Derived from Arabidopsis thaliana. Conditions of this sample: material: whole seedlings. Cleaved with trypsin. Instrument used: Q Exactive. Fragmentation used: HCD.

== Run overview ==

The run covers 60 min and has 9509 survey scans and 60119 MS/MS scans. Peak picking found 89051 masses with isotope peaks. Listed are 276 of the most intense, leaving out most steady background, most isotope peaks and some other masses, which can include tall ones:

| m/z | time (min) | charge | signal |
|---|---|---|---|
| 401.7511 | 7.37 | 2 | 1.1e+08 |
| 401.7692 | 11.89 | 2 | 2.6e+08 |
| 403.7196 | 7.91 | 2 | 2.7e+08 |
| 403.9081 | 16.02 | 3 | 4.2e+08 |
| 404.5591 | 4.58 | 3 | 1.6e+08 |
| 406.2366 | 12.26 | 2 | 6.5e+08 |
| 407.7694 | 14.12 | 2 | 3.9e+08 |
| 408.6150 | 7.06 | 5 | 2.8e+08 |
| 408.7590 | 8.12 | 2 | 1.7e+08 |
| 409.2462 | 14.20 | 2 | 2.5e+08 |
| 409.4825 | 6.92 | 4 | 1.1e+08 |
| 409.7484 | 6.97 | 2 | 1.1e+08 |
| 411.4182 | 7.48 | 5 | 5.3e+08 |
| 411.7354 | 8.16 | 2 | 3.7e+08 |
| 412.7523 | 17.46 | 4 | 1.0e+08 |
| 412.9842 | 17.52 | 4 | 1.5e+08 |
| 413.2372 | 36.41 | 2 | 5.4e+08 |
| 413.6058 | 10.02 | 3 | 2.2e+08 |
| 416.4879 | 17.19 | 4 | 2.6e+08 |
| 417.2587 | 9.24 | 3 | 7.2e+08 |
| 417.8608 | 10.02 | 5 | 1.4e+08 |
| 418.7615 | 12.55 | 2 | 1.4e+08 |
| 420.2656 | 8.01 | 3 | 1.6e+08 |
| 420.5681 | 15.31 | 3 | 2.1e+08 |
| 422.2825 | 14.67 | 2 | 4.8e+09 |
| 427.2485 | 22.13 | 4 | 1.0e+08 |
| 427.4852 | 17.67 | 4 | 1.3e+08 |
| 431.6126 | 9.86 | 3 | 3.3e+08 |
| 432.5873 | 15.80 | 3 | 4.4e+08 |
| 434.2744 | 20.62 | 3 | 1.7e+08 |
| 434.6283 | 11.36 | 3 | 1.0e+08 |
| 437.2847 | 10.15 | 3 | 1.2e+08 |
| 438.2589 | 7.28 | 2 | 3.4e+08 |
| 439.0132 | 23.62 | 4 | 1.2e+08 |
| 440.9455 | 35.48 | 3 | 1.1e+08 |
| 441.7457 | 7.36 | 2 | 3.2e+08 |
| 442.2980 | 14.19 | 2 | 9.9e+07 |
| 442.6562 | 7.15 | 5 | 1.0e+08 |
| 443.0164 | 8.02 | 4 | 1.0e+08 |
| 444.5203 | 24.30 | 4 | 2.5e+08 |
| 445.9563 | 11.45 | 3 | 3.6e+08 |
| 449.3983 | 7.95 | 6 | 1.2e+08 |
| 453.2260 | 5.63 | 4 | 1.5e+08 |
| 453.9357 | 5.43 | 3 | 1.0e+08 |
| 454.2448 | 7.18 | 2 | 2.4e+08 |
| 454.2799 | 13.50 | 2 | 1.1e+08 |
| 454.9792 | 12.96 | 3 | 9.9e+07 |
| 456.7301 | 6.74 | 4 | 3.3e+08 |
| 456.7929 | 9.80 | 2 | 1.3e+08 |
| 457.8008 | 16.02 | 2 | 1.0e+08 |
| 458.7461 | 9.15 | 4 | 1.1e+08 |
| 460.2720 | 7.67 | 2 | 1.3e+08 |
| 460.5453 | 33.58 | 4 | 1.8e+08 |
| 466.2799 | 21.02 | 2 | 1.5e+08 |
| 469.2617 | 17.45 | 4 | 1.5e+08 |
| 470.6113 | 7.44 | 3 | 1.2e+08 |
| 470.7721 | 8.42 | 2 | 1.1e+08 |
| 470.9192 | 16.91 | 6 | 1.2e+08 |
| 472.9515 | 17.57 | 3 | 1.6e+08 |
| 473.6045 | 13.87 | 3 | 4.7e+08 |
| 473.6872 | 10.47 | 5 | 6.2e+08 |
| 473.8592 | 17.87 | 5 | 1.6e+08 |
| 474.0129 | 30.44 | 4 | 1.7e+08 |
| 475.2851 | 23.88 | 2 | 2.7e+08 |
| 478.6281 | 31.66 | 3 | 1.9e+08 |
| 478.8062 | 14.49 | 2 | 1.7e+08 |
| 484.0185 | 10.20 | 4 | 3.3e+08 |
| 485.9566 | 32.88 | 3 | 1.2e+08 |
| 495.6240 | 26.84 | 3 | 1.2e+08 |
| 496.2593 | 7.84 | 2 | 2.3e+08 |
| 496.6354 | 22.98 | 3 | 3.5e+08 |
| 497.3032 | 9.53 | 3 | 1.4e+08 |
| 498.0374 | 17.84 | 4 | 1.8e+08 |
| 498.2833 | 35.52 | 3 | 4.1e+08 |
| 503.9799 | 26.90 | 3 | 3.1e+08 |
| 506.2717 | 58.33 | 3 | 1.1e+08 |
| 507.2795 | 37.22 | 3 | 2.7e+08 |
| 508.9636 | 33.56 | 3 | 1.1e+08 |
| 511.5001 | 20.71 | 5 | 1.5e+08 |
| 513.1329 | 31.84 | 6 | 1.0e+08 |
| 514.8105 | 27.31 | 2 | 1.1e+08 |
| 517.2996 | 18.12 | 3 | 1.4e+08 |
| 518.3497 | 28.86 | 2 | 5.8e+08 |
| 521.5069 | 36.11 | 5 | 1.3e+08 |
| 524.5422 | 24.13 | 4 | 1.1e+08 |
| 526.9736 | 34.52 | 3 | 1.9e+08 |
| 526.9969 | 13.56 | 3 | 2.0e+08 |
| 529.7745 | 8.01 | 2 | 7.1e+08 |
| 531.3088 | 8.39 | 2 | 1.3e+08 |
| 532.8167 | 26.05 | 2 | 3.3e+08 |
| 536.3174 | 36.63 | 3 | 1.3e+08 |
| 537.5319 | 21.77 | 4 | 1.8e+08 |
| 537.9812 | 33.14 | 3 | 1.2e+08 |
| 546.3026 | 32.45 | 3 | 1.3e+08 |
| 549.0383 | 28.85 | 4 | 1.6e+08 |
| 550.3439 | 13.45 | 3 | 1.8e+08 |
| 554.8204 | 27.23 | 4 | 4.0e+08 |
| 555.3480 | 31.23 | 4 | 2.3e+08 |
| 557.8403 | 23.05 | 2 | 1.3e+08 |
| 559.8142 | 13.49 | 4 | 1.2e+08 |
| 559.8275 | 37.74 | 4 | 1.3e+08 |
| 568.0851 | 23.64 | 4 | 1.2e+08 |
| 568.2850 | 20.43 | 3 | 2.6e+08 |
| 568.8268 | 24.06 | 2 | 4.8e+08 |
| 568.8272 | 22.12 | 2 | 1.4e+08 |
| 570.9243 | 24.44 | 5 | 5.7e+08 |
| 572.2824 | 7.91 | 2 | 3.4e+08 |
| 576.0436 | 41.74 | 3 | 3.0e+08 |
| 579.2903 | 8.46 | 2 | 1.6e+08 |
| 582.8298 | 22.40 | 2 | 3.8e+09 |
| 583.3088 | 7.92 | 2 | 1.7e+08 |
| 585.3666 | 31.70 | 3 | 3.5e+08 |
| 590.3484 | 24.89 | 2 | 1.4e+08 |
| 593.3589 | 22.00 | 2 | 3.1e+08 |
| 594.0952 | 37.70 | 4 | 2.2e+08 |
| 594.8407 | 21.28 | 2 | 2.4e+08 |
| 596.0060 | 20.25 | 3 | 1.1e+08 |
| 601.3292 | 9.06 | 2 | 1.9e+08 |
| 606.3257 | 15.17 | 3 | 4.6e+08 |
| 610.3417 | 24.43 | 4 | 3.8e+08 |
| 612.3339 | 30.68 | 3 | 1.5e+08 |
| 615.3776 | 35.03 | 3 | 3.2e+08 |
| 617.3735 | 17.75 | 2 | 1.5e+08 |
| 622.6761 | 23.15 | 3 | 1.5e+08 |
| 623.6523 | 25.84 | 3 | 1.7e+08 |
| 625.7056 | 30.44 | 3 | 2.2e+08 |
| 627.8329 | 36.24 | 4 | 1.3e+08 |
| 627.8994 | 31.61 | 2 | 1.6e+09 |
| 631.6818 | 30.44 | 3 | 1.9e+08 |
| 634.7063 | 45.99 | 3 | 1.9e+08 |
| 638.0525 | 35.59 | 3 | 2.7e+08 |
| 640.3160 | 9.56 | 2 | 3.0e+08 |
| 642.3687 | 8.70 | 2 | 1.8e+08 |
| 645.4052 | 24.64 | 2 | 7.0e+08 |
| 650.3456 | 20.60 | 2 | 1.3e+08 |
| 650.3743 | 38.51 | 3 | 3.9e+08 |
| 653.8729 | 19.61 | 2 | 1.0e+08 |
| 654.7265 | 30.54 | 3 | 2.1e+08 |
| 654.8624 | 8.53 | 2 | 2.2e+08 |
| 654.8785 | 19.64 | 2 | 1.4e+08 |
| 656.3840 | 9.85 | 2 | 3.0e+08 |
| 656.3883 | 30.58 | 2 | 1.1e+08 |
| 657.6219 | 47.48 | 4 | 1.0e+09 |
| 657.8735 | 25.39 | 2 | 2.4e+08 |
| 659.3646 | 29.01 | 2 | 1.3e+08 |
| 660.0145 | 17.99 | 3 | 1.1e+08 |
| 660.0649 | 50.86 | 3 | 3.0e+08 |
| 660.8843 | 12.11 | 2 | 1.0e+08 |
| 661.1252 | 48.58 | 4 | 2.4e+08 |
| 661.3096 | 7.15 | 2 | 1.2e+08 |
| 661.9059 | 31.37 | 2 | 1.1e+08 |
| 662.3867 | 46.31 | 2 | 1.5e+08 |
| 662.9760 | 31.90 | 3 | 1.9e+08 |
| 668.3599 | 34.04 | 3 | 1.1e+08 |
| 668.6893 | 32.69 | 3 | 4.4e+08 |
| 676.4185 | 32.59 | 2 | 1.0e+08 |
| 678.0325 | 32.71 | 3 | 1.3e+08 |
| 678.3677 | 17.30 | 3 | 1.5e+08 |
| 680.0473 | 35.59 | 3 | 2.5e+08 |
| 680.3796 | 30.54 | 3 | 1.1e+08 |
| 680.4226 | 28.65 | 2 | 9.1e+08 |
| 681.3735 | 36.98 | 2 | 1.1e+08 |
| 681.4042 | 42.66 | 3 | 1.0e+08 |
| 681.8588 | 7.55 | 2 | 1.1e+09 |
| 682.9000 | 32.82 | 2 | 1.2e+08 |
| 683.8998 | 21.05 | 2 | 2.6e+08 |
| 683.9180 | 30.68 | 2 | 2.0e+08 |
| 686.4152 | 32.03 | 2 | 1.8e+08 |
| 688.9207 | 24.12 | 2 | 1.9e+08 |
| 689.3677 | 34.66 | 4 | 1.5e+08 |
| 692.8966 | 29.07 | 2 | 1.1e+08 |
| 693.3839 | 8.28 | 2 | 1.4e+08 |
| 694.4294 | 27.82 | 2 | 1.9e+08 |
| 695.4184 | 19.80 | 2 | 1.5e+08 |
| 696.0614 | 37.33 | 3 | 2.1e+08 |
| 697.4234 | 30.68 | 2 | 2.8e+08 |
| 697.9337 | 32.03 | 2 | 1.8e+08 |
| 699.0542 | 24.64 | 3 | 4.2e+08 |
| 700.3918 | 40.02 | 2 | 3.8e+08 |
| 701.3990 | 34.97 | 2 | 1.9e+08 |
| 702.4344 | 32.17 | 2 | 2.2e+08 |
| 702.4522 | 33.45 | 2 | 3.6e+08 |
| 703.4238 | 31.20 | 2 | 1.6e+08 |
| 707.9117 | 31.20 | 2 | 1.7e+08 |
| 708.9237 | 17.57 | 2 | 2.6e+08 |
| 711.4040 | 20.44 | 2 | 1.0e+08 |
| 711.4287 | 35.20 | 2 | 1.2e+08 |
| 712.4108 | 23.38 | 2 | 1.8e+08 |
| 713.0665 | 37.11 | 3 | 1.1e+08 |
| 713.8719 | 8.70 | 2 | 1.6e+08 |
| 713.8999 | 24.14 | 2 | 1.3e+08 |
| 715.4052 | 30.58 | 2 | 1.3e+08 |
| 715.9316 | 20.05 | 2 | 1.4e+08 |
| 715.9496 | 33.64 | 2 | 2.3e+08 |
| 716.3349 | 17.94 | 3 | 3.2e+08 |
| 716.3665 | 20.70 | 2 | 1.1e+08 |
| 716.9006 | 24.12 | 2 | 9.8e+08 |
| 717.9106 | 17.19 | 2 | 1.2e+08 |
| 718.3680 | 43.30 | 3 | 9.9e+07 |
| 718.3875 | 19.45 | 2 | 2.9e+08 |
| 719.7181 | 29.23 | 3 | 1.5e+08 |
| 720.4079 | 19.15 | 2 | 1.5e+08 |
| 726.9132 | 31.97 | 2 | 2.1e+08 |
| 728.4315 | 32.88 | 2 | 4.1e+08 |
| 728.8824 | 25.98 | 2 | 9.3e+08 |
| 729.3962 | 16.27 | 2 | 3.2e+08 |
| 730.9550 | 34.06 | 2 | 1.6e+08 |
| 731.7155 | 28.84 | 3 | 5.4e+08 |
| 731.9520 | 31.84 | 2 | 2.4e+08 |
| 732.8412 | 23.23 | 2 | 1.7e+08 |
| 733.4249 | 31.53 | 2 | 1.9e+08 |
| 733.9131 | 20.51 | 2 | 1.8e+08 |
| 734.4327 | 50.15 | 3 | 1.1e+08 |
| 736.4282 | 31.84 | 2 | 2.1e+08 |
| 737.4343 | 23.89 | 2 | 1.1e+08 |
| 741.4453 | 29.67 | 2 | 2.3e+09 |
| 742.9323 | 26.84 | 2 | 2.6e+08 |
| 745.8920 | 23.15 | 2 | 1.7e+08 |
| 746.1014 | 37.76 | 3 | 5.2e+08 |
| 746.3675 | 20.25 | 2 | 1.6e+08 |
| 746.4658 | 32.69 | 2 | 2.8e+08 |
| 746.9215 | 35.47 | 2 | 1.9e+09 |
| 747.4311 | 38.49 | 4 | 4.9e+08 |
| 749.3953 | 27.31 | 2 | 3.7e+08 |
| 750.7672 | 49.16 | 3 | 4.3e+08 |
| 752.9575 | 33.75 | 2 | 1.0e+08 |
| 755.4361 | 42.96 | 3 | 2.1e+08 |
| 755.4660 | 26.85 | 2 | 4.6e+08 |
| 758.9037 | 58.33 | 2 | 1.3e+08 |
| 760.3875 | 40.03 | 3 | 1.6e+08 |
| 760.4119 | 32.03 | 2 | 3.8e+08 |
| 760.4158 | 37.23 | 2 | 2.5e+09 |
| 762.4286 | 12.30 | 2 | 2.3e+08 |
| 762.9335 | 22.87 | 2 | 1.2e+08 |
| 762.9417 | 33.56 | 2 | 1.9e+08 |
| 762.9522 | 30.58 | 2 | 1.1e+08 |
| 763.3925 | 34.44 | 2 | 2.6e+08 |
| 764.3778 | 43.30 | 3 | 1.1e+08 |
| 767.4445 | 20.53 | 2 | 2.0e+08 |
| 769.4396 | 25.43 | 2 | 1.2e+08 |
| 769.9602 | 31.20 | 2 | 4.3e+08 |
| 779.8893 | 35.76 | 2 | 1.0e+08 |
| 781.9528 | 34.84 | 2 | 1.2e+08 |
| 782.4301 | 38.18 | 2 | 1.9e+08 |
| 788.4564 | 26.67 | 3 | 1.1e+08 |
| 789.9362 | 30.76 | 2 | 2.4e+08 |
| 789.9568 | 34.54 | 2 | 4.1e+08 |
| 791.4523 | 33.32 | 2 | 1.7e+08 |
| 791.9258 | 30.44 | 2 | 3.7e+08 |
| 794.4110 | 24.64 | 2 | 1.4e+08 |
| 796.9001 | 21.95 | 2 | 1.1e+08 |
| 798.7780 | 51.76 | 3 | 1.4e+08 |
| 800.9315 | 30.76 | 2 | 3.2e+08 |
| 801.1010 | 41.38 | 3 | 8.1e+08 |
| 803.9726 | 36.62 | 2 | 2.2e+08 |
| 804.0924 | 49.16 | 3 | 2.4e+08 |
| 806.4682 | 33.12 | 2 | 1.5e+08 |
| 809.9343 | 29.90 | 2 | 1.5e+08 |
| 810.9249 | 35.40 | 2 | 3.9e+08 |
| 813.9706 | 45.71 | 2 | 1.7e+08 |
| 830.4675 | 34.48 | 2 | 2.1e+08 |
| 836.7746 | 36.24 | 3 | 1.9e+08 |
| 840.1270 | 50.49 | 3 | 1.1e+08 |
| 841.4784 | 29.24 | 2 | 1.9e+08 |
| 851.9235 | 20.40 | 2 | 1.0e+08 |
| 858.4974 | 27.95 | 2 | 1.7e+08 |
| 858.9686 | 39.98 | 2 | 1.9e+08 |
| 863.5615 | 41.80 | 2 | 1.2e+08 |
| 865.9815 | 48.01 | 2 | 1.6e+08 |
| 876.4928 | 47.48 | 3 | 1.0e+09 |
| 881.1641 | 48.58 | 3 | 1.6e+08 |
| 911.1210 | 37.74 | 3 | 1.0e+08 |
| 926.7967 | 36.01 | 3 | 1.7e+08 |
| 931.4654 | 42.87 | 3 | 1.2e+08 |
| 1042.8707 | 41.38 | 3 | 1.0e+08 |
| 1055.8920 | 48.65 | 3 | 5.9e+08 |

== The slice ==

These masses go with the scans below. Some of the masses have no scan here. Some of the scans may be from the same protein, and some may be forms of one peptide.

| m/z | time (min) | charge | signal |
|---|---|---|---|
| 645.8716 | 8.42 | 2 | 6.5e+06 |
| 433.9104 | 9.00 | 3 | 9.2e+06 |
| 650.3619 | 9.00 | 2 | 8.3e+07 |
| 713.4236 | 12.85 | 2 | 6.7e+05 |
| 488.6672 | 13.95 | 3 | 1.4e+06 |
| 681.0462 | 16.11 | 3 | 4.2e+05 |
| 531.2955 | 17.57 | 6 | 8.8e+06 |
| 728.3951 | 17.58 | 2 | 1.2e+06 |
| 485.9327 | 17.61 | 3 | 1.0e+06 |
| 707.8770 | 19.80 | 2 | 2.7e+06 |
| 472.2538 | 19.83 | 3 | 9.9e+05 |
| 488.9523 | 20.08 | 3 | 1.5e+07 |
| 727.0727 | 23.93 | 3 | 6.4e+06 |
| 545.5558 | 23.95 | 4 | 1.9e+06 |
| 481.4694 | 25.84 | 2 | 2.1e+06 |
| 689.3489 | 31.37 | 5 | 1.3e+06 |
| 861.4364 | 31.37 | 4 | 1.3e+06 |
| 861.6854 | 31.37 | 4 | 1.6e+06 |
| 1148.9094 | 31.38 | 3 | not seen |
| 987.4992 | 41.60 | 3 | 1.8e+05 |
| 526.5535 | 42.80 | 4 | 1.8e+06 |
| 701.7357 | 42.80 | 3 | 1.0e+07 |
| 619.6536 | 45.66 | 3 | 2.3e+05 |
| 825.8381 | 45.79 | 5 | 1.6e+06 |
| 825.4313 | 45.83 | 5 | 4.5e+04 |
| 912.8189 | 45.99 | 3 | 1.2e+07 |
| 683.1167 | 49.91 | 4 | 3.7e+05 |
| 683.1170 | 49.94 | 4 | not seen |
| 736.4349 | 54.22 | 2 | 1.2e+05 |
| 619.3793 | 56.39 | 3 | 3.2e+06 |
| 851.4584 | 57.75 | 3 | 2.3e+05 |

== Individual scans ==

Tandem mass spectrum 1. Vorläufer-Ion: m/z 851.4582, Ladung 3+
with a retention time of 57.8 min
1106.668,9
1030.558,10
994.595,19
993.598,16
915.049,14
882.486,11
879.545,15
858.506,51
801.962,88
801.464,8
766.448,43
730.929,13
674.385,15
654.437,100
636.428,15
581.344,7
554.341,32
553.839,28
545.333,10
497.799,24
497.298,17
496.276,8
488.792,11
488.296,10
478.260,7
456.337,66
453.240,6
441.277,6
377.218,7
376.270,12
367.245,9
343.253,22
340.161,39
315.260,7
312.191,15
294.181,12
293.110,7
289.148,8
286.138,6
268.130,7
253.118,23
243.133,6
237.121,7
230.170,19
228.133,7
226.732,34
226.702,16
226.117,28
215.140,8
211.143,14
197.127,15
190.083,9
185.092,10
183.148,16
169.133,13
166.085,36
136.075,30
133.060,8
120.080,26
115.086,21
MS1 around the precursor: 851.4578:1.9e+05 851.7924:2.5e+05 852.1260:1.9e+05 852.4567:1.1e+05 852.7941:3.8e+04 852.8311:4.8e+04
Annotated peaks: F immonium 120.080; Y immonium 136.075; y1 166.085; intact tag 230.170; y2 253.118; int STP-18 268.130; int STP 286.138; int IPT-18 294.181; int IPT 312.191; a1 315.260; int PQN 340.161; b1 343.253; int PQNL 453.240; b2 456.337; b4-18 636.428; b4 654.437; b6 879.545; b7 993.598; b7 13C 994.595; b8 1106.668
ID: [TMT6plex]-LIPTPQNLVTSTPLTTTYESF [strong, 90%]

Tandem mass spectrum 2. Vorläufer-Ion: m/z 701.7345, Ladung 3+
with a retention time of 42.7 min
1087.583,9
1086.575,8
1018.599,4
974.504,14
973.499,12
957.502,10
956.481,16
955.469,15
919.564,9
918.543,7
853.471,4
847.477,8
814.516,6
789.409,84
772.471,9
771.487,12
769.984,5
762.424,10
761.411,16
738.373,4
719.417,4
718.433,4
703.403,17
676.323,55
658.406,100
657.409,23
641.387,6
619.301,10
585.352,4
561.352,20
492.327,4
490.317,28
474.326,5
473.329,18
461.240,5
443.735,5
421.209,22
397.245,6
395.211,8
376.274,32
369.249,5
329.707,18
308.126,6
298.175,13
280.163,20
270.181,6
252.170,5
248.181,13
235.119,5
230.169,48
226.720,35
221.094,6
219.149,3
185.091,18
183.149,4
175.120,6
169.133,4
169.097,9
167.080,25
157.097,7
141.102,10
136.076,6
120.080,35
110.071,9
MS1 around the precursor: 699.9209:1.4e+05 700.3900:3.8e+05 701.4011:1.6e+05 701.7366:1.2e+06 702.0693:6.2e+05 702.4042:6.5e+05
Annotated peaks: F immonium 120.080; int PA-28 141.102; int PS-28 157.097; int PS-18 167.080; int PA 169.097; int PS 185.091; intact tag 230.169; int IPS-18 280.163; int IPS 298.175; y4^2 329.707; y1 376.274; int PSIV 397.245; b2 461.240; y2 490.317; y3 561.352; b4 619.301; y4-17 641.387; y4 658.406; b5 676.323; a6 761.411; a6 13C 762.424; y5 771.487; b6 789.409; b8 973.499; b8 13C 974.504; b9 1086.575; b9 13C 1087.583
ID: [TMT6plex]-C[Carbamidomethyl]ASAGIPSIVFLPANK[TMT6plex] [very strong, 99%]

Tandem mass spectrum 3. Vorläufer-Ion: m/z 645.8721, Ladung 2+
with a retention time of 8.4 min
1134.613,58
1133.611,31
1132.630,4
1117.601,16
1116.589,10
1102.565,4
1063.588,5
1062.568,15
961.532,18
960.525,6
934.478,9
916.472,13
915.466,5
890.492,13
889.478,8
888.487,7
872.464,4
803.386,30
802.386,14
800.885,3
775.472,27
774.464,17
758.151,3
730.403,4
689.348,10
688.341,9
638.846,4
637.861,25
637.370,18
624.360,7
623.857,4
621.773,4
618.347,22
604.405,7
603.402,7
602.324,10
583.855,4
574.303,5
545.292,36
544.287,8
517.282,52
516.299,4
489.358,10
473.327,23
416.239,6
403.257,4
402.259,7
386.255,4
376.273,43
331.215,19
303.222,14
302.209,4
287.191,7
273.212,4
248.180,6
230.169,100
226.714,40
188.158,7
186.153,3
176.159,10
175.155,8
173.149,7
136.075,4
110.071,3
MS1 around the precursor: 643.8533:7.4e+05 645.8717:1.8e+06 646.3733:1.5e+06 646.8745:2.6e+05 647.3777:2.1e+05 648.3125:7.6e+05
Annotated peaks: intact tag 230.169; a1 303.222; b1 331.215; y1 376.273; b2 402.259; b2 13C 403.257; y2 489.358; b3 517.282; b4 574.303; y3 603.402; precursor-17^2 637.370; precursor-17^2 13C 637.861; b5 688.341; y5 774.464; b6 802.386; y6-17 872.464; y6 889.478; b7 915.466; y7 960.525
ID: [TMT6plex]-TADGNNIK[TMT6plex] [very strong, 99%]

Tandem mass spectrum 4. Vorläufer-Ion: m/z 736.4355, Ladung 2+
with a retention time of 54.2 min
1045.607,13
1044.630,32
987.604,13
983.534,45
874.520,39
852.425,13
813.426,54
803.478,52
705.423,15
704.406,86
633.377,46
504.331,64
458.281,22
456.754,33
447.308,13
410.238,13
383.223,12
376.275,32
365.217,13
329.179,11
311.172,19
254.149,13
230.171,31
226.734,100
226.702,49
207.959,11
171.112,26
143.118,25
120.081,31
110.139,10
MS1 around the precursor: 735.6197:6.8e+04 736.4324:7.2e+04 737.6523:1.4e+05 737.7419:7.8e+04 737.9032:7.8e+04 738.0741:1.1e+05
Annotated peaks: no ion series assigned
ID: unidentified

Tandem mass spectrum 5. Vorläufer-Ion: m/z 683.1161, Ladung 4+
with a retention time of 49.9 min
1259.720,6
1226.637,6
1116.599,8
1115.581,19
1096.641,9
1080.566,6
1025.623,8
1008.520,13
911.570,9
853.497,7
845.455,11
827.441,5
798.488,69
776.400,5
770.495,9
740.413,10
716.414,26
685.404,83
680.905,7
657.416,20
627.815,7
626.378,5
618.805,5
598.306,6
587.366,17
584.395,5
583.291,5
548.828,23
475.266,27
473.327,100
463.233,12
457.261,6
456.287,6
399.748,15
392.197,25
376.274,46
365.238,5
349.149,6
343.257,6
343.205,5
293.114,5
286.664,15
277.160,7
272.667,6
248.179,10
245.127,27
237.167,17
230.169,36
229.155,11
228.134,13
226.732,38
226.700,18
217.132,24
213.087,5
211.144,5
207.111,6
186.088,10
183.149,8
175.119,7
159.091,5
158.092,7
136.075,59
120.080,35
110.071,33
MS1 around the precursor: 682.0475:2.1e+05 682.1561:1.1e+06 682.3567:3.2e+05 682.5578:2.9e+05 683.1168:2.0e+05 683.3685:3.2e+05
Annotated peaks: F immonium 120.080; Y immonium 136.075; int NA-28 158.092; int PI-28 183.149; int NA 186.088; int PI 211.144; int PF-28 217.132; int IN 228.134; intact tag 230.169; y2^2 237.167; int PF 245.127; int YE 293.114; int NAY 349.149; y1 376.274; int PFF 392.197; b3-18 457.261; int PFFA 463.233; y2 473.327; b3 475.266; y3 587.366; a5 657.416; b5 685.404; y4 716.414; a6 770.495; b6 798.488; y5-18 827.441; y5 845.455; b7 911.570; y6 1008.520; b8 1025.623; b9 1096.641; y8 1226.637; b10 1259.720
ID: [TMT6plex]-TGSPILINAYPFFAYEENPK[TMT6plex] [very strong, 99%]

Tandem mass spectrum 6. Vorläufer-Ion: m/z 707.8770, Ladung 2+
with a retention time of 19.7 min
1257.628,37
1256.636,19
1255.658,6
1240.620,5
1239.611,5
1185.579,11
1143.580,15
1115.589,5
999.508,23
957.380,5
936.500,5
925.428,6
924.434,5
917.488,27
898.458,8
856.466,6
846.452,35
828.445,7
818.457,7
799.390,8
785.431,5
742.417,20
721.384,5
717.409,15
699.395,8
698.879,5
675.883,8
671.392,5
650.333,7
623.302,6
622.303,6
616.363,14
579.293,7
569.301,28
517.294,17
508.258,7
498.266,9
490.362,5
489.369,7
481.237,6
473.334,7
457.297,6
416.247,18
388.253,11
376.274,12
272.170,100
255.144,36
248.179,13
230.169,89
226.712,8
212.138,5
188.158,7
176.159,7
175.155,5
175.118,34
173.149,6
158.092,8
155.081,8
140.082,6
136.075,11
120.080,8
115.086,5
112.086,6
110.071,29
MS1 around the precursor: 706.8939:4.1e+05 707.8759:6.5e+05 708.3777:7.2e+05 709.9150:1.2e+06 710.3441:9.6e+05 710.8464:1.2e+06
Annotated peaks: R-17 immonium 112.086; y1-17 158.092; y1 175.118; intact tag 230.169; y2-17 255.144; y2 272.170; a1 388.253; b1 416.247; y4-17 481.237; y4 498.266; b2 517.294; y5 569.301; b3 616.363; b4-18 699.395; b4 717.409; y7 799.390; a5 818.457; b5-18 828.445; b5 846.452; y8 898.458; b6 917.488; y9 999.508; a8 1115.589; b8 1143.580
ID: [TMT6plex]-WTVTEAPEPR [very strong, 99%]

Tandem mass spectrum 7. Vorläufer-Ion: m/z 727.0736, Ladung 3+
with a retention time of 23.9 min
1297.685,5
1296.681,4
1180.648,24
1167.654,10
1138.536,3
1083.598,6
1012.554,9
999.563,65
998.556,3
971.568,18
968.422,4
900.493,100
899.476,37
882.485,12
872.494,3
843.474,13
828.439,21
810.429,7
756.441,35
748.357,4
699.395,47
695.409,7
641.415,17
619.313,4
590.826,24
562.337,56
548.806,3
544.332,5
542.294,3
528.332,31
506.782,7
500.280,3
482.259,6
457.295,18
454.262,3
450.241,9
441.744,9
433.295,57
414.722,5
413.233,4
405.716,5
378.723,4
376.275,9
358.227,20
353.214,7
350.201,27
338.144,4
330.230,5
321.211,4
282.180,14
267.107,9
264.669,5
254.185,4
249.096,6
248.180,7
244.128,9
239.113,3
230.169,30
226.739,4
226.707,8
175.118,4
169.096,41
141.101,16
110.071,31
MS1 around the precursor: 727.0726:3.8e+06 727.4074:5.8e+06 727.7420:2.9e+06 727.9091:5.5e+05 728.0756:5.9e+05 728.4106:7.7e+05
Annotated peaks: H immonium 110.071; int PA-28 141.101; int PA 169.096; intact tag 230.169; int EH-28 239.113; int SGV 244.128; int EH-18 249.096; int EH 267.107; int PAI 282.180; a1 330.230; int AEH 338.144; y4^2 350.201; int PAIA 353.214; b1 358.227; y1 376.275; y5-18^2 405.716; y5^2 414.722; y2 433.295; y6^2 450.241; b2 457.295; int PAIAE 482.259; y7^2 506.782; b3 528.332; y3-18 544.332; y3 562.337; y9^2 590.826; int PAIAEH 619.313; b4 641.415; y4 699.395; b5 756.441; y5-18 810.429; y5 828.439; b6 843.474; a7 872.494; b7-18 882.485; y6 899.476; b7 900.493; a8 971.568; b8 999.563; y7 1012.554; y8 1083.598; b10 1167.654; y9 1180.648
ID: [TMT6plex]-QVALDSGVPAIAEHEGK[TMT6plex] [very strong, 99%]

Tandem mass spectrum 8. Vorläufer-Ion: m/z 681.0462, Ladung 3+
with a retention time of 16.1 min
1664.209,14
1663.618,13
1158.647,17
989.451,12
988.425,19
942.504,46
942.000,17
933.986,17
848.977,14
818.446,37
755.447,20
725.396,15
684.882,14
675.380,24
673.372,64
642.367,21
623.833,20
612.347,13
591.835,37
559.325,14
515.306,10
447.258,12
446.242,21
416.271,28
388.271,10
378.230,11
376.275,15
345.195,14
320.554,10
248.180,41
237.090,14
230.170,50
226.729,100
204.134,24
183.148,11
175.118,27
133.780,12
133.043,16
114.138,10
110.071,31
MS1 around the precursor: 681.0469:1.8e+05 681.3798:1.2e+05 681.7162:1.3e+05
Annotated peaks: intact tag 230.170; b1 345.195; y1 376.275; b2 446.242; b3 559.325; b9^2 612.347; b4 673.372; precursor-17^3 675.380; y10^2 684.882; b11^2 725.396; y5 818.446; y13^2 848.977; y8 1158.647
ID: [TMT6plex]-DTLNPIPSRPESEK[TMT6plex] [very strong, 98%]

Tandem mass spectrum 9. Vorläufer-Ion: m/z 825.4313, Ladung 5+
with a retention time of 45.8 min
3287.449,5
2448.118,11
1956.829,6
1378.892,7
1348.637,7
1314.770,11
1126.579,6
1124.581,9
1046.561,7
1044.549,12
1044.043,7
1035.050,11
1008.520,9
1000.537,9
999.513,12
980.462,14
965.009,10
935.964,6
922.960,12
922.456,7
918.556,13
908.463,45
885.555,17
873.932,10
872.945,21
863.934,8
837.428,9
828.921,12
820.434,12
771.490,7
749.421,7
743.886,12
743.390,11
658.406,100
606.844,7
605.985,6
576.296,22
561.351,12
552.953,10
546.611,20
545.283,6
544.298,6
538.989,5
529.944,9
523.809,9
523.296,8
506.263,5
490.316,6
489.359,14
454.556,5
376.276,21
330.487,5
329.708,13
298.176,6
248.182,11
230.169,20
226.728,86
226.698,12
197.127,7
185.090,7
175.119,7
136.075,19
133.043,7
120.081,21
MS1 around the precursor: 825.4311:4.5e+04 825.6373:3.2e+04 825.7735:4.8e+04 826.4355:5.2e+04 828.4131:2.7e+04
Against scan 2, the neutral mass is about 2019.94 Da heavier. Shared peaks include that scan's y1, y2, y3, y4, y4^2 and y5.
Annotated peaks: F immonium 120.081; C(cam) immonium 133.043; Y immonium 136.075; int PS 185.090; int PV 197.127; intact tag 230.169; int IPS 298.176; y4^2 329.708; y1 376.276; y2 490.316; y3 561.351; b10^2 606.844; y4 658.406; b13^2 743.390; b13^2 13C 743.886; y5 771.490; b15-17^2 828.921; b15^2 837.428; b16-18^2 863.934; b16^2 872.945; b17^2 908.463; y6 918.556; b18^2 965.009; b19-18^2 999.513; b19^2 1008.520; b20-18^2 1035.050; b20^2 1044.043; b20^2 13C 1044.549; y10 1314.770; b26^2 1348.637
ID: [TMT6plex]-RPVVGVGC[Carbamidomethyl]ASTGDTSAALSAYC[Carbamidomethyl]ASAGIPSIVFLPANK[TMT6plex] [strong, 90%]

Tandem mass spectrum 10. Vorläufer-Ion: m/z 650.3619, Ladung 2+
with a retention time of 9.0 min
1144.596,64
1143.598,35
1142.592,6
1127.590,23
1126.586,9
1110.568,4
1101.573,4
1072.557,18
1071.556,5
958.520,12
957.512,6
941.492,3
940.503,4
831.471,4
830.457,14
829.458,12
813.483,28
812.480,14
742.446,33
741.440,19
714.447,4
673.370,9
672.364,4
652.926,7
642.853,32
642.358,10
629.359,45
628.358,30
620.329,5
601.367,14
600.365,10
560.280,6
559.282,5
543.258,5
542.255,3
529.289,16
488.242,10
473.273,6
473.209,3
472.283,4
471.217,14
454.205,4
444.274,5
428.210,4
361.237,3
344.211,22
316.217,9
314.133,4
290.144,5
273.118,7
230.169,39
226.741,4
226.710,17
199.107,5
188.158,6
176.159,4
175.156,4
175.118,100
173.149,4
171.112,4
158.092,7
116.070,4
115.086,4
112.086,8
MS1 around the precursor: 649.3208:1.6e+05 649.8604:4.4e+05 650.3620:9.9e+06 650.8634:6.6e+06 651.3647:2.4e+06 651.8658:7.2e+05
Annotated peaks: R-17 immonium 112.086; y1-17 158.092; y1 175.118; intact tag 230.169; y2-17 273.118; y2 290.144; int PTD 314.133; a1 316.217; b1 344.211; a2 444.274; y4-17 471.217; y4 488.242; b3 529.289; y5-17 542.255; y5 559.282; a4 600.365; b4 628.358; y6 672.364; b5 741.440; b6 812.480
ID: [TMT6plex]-NQGVIAPTDR [very strong, 99%]

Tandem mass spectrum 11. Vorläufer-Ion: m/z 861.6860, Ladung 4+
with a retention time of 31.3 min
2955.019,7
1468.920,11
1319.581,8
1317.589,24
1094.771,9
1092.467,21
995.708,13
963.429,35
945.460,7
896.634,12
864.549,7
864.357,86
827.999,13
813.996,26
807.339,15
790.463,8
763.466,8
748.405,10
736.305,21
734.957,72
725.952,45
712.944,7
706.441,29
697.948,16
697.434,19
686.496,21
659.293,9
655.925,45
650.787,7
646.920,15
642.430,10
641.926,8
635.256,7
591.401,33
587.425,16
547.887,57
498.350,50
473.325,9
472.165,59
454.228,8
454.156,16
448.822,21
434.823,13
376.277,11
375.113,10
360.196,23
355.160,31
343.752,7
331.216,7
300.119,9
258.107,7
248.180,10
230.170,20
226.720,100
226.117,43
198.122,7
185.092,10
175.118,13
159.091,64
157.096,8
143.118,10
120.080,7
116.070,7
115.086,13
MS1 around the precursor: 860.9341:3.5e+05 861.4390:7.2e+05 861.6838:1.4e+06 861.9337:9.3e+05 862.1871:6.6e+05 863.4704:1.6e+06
Annotated peaks: int VG 157.096; W immonium 159.091; y1 175.118; int PS 185.092; int PQ-28 198.122; int PQ 226.117; intact tag 230.170; int QE 258.107; int PSN[Deamidated] 300.119; b2^2 343.752; int PQE 355.160; y3 360.196; int SN[Deamidated]GD 375.113; b4^2 448.822; int PQEV 454.228; int PSN[Deamidated]GD 472.165; b5^2 498.350; b6^2 547.887; b1 587.425; b7^2 591.401; y5 635.256; b8-18^2 646.920; y12-17^2 650.787; b8^2 655.925; y12^2 659.293; b2 686.496; b9-18^2 697.434; b9-17^2 697.948; b9^2 706.441; b10-18^2 725.952; b10^2 734.957; y6 736.305; y7 807.339; b11^2 827.999; y8 864.357; b4 896.634; y9 963.429; b5 995.708; y10 1092.467; b6 1094.771; y12 1317.589; b10 1468.920
ID: [TMT6plex]-K[TMT6plex]VPIVVSETGWPSN[Deamidated]GDPQEVGATC[Carbamidomethyl]DNAR via the M+1 peak [strong, 85%] or anything else [very weak, 15%]

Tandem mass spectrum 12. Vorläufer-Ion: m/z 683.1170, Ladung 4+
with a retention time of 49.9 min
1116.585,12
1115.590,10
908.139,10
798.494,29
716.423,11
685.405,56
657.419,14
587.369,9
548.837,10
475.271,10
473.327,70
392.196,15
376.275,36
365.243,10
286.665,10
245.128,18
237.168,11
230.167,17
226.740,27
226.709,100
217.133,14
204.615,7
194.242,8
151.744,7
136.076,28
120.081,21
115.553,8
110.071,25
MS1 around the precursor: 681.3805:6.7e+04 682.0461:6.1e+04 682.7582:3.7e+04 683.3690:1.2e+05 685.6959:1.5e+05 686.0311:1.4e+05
The same precursor as scan 5 and at about the same time. Shared peaks include that scan's b3, b5, b6, y1, y2, y2^2, y3 and y4.
Annotated peaks: F immonium 120.081; Y immonium 136.076; int PF-28 217.133; intact tag 230.167; y2^2 237.168; int PF 245.128; y1 376.275; int PFF 392.196; y2 473.327; b3 475.271; y3 587.369; a5 657.419; b5 685.405; y4 716.423; b6 798.494
ID: [TMT6plex]-TGSPILINAYPFFAYEENPK[TMT6plex] [strong, 90%]

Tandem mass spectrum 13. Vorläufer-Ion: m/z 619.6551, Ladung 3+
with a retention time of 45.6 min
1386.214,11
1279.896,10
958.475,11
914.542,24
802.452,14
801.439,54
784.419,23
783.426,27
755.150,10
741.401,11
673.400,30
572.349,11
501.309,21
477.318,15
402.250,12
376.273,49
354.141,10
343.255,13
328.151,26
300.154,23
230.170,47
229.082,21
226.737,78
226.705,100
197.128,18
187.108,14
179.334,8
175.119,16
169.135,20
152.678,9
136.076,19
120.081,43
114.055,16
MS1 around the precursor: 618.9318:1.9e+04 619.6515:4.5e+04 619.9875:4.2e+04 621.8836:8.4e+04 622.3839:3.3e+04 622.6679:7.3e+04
Annotated peaks: b1 114.055; y1 175.119; b2 229.082; a3 300.154; b3 328.151; y3 402.250; y4 501.309; y5 572.349; y6 673.400; y7-17 784.419; y8 914.542
ID: [Acetyl]-ADVMEQNLLQTAVLNR [very strong, 99%]

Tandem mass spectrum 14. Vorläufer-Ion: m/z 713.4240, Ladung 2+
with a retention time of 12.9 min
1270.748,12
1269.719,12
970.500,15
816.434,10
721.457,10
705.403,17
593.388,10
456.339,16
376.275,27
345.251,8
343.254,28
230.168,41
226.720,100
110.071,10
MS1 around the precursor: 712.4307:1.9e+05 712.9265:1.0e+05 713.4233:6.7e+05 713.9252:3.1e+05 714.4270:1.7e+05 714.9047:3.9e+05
Annotated peaks: H immonium 110.071; intact tag 230.168; b1 343.254; y1 376.275; b2 456.339; b3 593.388; y4 705.403; b4 721.457; y5-17 816.434; y6 970.500
ID: [TMT6plex]-LIHQVDDK[TMT6plex] [very strong, 99%]

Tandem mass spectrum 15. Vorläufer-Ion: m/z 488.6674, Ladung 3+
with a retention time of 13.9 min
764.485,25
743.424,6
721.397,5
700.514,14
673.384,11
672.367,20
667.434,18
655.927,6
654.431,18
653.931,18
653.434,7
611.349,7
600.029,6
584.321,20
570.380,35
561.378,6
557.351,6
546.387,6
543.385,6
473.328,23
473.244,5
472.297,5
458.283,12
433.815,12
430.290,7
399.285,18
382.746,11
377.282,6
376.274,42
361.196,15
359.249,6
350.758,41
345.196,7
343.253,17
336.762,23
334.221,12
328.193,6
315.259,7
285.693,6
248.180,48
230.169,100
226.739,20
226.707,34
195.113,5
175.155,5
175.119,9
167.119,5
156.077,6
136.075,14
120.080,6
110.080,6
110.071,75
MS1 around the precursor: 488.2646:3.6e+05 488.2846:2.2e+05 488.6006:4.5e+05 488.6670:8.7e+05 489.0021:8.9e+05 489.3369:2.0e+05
Annotated peaks: intact tag 230.169; y3^2 285.693; a1 315.259; y4^2 334.221; b1 343.253; b2^2 350.758; y1-17 359.249; y1 376.274; y1 13C 377.282; y5^2 382.746; b3^2 399.285; y2 473.328; y6^2 561.378; y3 570.380; y4 667.434; b2 700.514; y5 764.485
ID: [TMT6plex]-LK[TMT6plex]PPPPK[TMT6plex] [weak, 50%] or [TMT6plex]-IK[TMT6plex]PPPPK[TMT6plex] [weak, 50%]
These differ only by I and L, which have the same mass.

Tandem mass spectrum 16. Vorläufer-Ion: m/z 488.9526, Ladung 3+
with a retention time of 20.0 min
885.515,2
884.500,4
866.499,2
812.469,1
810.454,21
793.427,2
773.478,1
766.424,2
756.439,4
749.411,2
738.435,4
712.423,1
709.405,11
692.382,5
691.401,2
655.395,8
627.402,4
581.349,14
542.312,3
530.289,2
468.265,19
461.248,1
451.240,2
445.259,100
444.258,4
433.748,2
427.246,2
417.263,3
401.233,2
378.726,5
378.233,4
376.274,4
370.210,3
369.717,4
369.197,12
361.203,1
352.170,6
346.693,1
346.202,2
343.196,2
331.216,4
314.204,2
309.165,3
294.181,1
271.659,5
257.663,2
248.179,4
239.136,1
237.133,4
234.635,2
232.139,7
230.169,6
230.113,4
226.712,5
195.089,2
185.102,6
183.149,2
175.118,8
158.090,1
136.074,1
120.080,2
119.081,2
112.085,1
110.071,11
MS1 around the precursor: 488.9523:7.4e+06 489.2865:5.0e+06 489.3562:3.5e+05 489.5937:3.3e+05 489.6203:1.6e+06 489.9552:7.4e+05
Annotated peaks: H immonium 110.071; R-17 immonium 112.085; y1-17 158.090; y1 175.118; y3^2 185.102; int HG 195.089; int TQ 230.113; intact tag 230.169; y2 232.139; y4^2 234.635; int VH 237.133; b1 331.216; int LTQ 343.196; y6-17^2 346.693; y3-17 352.170; y3 369.197; a2 417.263; b2-18 427.246; b2 445.259; y4-17 451.240; y4 468.265; b3 542.312; y5 581.349; a4 627.402; b4 655.395; y6-17 692.382; y6 709.405; b5-18 738.435; b5 756.439; y7-17 793.427; y7 810.454; b6 884.500; b6 13C 885.515
ID: [TMT6plex]-TNPLTQIVHGR [very strong, 99%]

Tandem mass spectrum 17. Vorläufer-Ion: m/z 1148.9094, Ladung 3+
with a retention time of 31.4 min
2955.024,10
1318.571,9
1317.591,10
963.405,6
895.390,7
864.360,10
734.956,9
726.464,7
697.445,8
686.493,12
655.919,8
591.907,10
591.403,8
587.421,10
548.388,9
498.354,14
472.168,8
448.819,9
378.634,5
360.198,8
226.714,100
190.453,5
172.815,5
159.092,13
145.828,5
Annotated peaks: W immonium 159.092; y3 360.198; b4^2 448.819; int PSN[Deamidated]GD 472.168; b5^2 498.354; b1 587.421; b7^2 591.403; b7^2 13C 591.907; b8^2 655.919; b2 686.493; b9-18^2 697.445; b10^2 734.956; y8 864.360; y12 1317.591
ID: [TMT6plex]-K[TMT6plex]VPIVVSETGWPSN[Deamidated]GDPQEVGATC[Carbamidomethyl]DNAR via the M+2 peak [moderate, 80%] or [TMT6plex]-K[TMT6plex]VPIVVSETGWPSNGDPQ[Deamidated]EVGATC[Carbamidomethyl]DNAR via the M+2 peak [very weak, 5%] or anything else [very weak, 15%]

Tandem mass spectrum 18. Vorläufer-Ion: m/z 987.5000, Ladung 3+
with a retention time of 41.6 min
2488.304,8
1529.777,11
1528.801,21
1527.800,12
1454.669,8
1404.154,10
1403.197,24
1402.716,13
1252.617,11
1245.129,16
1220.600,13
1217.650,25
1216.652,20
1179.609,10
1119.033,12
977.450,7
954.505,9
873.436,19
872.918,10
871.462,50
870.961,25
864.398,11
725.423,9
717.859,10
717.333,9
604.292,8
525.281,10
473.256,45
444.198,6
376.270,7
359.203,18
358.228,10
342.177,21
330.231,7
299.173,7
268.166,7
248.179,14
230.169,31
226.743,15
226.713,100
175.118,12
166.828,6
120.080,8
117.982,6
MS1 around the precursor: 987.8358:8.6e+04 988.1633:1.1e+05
Annotated peaks: F immonium 120.080; y1 175.118; intact tag 230.169; int PLG 268.166; a1 330.231; y3-17 342.177; b1 358.228; y3 359.203; b2 473.256; b3 604.292; y7 725.423; b5 864.398; y16^2 870.961; y16^2 13C 871.462; b13^2 872.918; y11 1216.652; y11 13C 1217.650; b8 1220.600; y14 1527.800; y14 13C 1528.801; y22 2488.304
ID: [TMT6plex]-QDMPYLQDGRPVDMVFNPLGVPSR [strong, 90%]

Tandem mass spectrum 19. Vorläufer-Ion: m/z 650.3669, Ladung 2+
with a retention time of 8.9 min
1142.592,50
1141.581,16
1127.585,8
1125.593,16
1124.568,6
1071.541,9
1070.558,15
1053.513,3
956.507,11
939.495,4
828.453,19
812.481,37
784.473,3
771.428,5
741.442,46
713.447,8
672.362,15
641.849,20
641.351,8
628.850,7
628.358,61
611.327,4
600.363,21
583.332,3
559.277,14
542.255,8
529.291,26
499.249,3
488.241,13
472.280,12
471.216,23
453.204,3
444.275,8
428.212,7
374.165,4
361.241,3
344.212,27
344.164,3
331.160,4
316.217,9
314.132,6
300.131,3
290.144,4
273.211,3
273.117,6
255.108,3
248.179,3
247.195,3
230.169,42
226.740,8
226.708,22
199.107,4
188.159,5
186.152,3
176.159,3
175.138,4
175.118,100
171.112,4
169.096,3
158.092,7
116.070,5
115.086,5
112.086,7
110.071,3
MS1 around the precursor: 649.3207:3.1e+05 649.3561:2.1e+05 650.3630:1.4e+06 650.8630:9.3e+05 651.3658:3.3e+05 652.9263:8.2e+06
Same precursor as scan 10 and at about the same time. The peaks in common include that scan's b4, b5, b6, y1, y2, y4, y5 and y6.
Annotated peaks: R-17 immonium 112.086; y1-17 158.092; int AP 169.096; int PT-28 171.112; y1 175.118; int PT 199.107; intact tag 230.169; y2-17 273.117; y2 290.144; int PTD 314.132; a1 316.217; b1 344.212; y3-17 374.165; a2 444.275; y4-17 471.216; y4 488.241; b3 529.291; y5-17 542.255; y5 559.277; a4 600.363; b4-17 611.327; b4 628.358; precursor-18^2 641.351; precursor-17^2 641.849; y6 672.362; a5 713.447; b5 741.442; y7 771.428; a6 784.473; b6 812.481; y8 828.453; y9-17 939.495; y9 956.507; b9 1125.593
ID: [TMT6plex]-NQGVIAPTDR [strong, 90%]

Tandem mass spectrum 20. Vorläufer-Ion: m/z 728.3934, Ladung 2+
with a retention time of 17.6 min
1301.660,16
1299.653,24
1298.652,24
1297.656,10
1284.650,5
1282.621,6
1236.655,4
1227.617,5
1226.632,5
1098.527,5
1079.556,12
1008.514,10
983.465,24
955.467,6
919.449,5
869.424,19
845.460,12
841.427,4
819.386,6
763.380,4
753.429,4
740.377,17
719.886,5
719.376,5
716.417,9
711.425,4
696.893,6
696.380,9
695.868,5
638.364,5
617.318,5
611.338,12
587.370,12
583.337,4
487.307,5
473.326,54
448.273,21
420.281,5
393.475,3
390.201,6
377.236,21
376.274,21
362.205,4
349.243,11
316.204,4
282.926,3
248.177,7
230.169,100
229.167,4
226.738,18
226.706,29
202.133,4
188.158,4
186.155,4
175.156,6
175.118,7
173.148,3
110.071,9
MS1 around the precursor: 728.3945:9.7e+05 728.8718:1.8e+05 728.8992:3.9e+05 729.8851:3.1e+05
Compared with scan 5, the neutral mass is about 1273.66 Da lighter. Shared peaks include that scan's y1, y2, y3, y4, y5 and y6.
Annotated peaks: intact tag 230.169; a1 349.243; y1 376.274; b1 377.236; a2 420.281; b2 448.273; y2 473.326; a3 583.337; y3 587.370; b3 611.338; y4 716.417; precursor-17^2 719.886; b4 740.377; a5 841.427; y5 845.460; b5 869.424; a6 955.467; b6 983.465; y6 1008.514; y7 1079.556
ID: [TMT6plex]-FAYEENPK[TMT6plex] [very strong, 99%]

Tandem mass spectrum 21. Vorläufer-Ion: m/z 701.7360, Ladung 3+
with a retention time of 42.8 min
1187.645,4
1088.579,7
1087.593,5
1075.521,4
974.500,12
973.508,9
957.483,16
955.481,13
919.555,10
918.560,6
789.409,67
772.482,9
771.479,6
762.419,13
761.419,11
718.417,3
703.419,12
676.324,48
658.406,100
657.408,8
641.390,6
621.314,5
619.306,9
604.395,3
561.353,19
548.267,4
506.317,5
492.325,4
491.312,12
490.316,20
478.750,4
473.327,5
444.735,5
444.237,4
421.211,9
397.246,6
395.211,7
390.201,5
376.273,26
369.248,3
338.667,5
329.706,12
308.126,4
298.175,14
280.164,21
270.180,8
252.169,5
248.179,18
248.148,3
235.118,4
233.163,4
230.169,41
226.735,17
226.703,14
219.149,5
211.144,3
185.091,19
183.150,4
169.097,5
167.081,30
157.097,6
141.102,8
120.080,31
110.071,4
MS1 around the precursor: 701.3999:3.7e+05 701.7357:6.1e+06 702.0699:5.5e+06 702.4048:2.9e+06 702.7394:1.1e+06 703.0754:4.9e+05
The same precursor as scan 2 and at about the same time. Recurring here: that scan's b4, b5, b6, y1, y2, y3, y4 and y4^2.
Annotated peaks: F immonium 120.080; int PA-28 141.102; int PS-28 157.097; int PS-18 167.081; int PA 169.097; int IP-28 183.150; int PS 185.091; int IP 211.144; intact tag 230.169; int IPS-18 280.164; int IPS 298.175; y4^2 329.706; y1 376.273; b1 390.201; int PSIV 397.246; y2 490.316; y2 13C 491.312; b3 548.267; y3 561.353; b4 619.306; y4 658.406; b5 676.324; a6 761.419; b6 789.409; y6 918.560; b8-18 955.481
ID: [TMT6plex]-C[Carbamidomethyl]ASAGIPSIVFLPANK[TMT6plex] [very strong, 99%]

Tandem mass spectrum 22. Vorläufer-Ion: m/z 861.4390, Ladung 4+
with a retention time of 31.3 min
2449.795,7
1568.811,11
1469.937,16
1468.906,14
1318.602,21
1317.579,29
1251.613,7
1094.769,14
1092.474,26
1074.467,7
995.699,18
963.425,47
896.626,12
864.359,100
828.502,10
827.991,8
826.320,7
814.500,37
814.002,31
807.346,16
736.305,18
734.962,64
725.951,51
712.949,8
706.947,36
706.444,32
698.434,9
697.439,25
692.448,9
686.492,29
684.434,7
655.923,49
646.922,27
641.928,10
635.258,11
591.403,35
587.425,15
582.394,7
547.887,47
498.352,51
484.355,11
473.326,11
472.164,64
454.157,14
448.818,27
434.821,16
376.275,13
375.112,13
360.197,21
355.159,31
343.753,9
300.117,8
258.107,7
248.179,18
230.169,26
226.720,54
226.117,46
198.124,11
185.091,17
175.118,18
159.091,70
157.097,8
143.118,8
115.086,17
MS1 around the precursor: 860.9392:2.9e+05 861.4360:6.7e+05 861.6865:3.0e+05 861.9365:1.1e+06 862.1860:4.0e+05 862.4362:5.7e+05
Annotated peaks: int VG 157.097; W immonium 159.091; y1 175.118; int PS 185.091; int PQ-28 198.124; int PQ 226.117; intact tag 230.169; int QE 258.107; b2^2 343.753; int PQE 355.159; y3 360.197; b4^2 448.818; b5^2 498.352; b6^2 547.887; b7-18^2 582.394; b1 587.425; b7^2 591.403; y5 635.258; b8-18^2 646.922; b8^2 655.923; b2 686.492; b9-18^2 697.439; b9^2 706.444; b9^2 13C 706.947; b10-18^2 725.951; b10^2 734.962; y6 736.305; b11^2 827.991; b11^2 13C 828.502; y8 864.359; b4 896.626; y9 963.425; b5 995.699; y10-18 1074.467; y10 1092.474; b6 1094.769; y12 1317.579; y12 13C 1318.602; b10 1468.906
ID: [TMT6plex]-K[TMT6plex]VPIVVSETGWPSNGDPQEVGATC[Carbamidomethyl]DNAR via the M+1 peak [strong, 85%] or [TMT6plex]-K[TMT6plex]VPIVVSETGWPSN[Deamidated]GDPQEVGATC[Carbamidomethyl]DNAR [very weak, 10%]
A deamidated peptide is hard to tell from a heavier isotope of the unmodified one.

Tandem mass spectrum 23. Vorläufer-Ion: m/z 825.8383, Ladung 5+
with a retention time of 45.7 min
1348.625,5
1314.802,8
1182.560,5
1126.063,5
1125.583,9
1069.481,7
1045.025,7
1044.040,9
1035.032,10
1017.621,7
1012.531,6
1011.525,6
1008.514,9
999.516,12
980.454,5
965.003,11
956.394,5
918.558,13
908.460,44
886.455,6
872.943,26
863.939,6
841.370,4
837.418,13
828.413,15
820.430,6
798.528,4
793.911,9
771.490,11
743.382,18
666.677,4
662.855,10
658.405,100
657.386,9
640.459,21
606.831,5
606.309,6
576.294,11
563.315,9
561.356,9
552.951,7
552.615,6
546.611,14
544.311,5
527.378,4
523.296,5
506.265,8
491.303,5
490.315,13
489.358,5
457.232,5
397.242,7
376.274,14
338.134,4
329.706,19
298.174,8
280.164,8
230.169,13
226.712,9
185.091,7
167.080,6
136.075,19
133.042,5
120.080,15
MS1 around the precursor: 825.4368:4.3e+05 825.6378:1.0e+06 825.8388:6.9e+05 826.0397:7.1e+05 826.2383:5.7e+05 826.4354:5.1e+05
Annotated peaks: F immonium 120.080; C(cam) immonium 133.042; Y immonium 136.075; int PS-18 167.080; int PS 185.091; intact tag 230.169; int IPS-18 280.164; int IPS 298.174; y4^2 329.706; y1 376.274; int PSIV 397.242; y2 490.315; int PSIVF 544.311; y3 561.356; b9^2 563.315; b10^2 606.831; int PSIVFL 657.386; y4 658.405; b13^2 743.382; y5 771.490; b14^2 793.911; b15-18^2 828.413; b15^2 837.418; b16-18^2 863.939; b16^2 872.943; b17^2 908.460; y6 918.558; b18^2 965.003; b19-18^2 999.516; b19^2 1008.514; y7 1017.621; b20-18^2 1035.032; b20^2 1044.040; b21^2 1125.583; y10 1314.802; b26^2 1348.625
ID: [TMT6plex]-RPVVGVGC[Carbamidomethyl]ASTGDTSAALSAYC[Carbamidomethyl]ASAGIPSIVFLPANK[TMT6plex] via the M+2 peak [very strong, 99%]

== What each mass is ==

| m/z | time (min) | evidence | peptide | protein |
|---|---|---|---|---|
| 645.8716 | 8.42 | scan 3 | [TMT6plex]-TADGNNIK[TMT6plex] | TS1 |
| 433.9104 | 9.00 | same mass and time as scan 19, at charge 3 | [TMT6plex]-NQGVIAPTDR | TS1 |
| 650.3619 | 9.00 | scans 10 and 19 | [TMT6plex]-NQGVIAPTDR | TS1 |
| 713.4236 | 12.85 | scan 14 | [TMT6plex]-LIHQVDDK[TMT6plex] | rpoB |
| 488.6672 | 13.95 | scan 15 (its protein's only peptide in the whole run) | [TMT6plex]-LK[TMT6plex]PPPPK[TMT6plex] (I or L uncertain) | Bifunctional inhibitor/lipid-transfer protein/seed storage 2S albumin superfamily protein (Q9LIE8) (rests on one peptide) |
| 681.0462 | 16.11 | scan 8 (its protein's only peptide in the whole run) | [TMT6plex]-DTLNPIPSRPESEK[TMT6plex] | Gb|AAD14519.1 (Q9LXC6) (rests on one peptide) |
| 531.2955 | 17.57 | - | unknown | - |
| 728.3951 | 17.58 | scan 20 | [TMT6plex]-FAYEENPK[TMT6plex] | At5g42100 |
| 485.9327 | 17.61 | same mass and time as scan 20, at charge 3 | [TMT6plex]-FAYEENPK[TMT6plex] | At5g42100 |
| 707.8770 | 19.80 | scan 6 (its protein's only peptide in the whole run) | [TMT6plex]-WTVTEAPEPR | OSCA3.1 (rests on one peptide) |
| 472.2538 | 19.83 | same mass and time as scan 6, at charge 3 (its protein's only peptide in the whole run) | [TMT6plex]-WTVTEAPEPR | OSCA3.1 (rests on one peptide) |
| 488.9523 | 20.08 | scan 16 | [TMT6plex]-TNPLTQIVHGR | rpoB |
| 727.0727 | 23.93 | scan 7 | [TMT6plex]-QVALDSGVPAIAEHEGK[TMT6plex] | rpoB |
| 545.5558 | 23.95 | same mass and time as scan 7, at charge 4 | [TMT6plex]-QVALDSGVPAIAEHEGK[TMT6plex] | rpoB |
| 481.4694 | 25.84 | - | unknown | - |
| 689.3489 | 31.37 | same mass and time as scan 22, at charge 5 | [TMT6plex]-K[TMT6plex]VPIVVSETGWPSNGDPQEVGATC[Carbamidomethyl]DNAR via the M+1 peak | At5g42100 |
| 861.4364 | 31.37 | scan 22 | [TMT6plex]-K[TMT6plex]VPIVVSETGWPSNGDPQEVGATC[Carbamidomethyl]DNAR via the M+1 peak | At5g42100 |
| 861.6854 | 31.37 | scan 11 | [TMT6plex]-K[TMT6plex]VPIVVSETGWPSN[Deamidated]GDPQEVGATC[Carbamidomethyl]DNAR via the M+1 peak | At5g42100 |
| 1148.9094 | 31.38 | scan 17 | [TMT6plex]-K[TMT6plex]VPIVVSETGWPSN[Deamidated]GDPQEVGATC[Carbamidomethyl]DNAR via the M+2 peak (uncertain) | At5g42100 |
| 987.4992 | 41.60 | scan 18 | [TMT6plex]-QDMPYLQDGRPVDMVFNPLGVPSR | rpoB |
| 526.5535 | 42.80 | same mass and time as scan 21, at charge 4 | [TMT6plex]-C[Carbamidomethyl]ASAGIPSIVFLPANK[TMT6plex] | TS1 |
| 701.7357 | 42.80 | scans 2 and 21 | [TMT6plex]-C[Carbamidomethyl]ASAGIPSIVFLPANK[TMT6plex] | TS1 |
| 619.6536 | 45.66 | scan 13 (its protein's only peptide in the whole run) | [Acetyl]-ADVMEQNLLQTAVLNR | CWINV6 (rests on one peptide) |
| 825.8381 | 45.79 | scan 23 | [TMT6plex]-RPVVGVGC[Carbamidomethyl]ASTGDTSAALSAYC[Carbamidomethyl]ASAGIPSIVFLPANK[TMT6plex] via the M+2 peak | TS1 |
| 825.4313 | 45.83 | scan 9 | [TMT6plex]-RPVVGVGC[Carbamidomethyl]ASTGDTSAALSAYC[Carbamidomethyl]ASAGIPSIVFLPANK[TMT6plex] | TS1 |
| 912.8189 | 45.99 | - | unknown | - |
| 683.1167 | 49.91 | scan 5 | [TMT6plex]-TGSPILINAYPFFAYEENPK[TMT6plex] | At5g42100 |
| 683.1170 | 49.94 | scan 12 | [TMT6plex]-TGSPILINAYPFFAYEENPK[TMT6plex] | At5g42100 |
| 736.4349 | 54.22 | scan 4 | unknown | - |
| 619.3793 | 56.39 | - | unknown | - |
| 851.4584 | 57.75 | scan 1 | [TMT6plex]-LIPTPQNLVTSTPLTTTYESF | rpoB |

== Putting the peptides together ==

- Scans 1, 7, 14, 16 and 18: 5 peptides of DNA-directed RNA polymerase subunit beta (rpoB, P50546). These scans cover residues 348-368, 381-391, 572-588, 839-862 and 952-959 of its 1072 residues.
- Scans 2, 3, 9, 10, 19, 21 and 23: 4 peptides of Threonine synthase 1, chloroplastic (TS1, Q9S7B5). These scans cover residues 40-47, 222-258 and 457-466 of its 526 residues.
- Scans 5, 11, 12, 17, 20 and 22: 3 peptides of Glucan endo-1,3-beta-glucosidase 10 (At5g42100, Q9FHX5). These scans cover residues 192-211 and 259-286 of its 425 residues.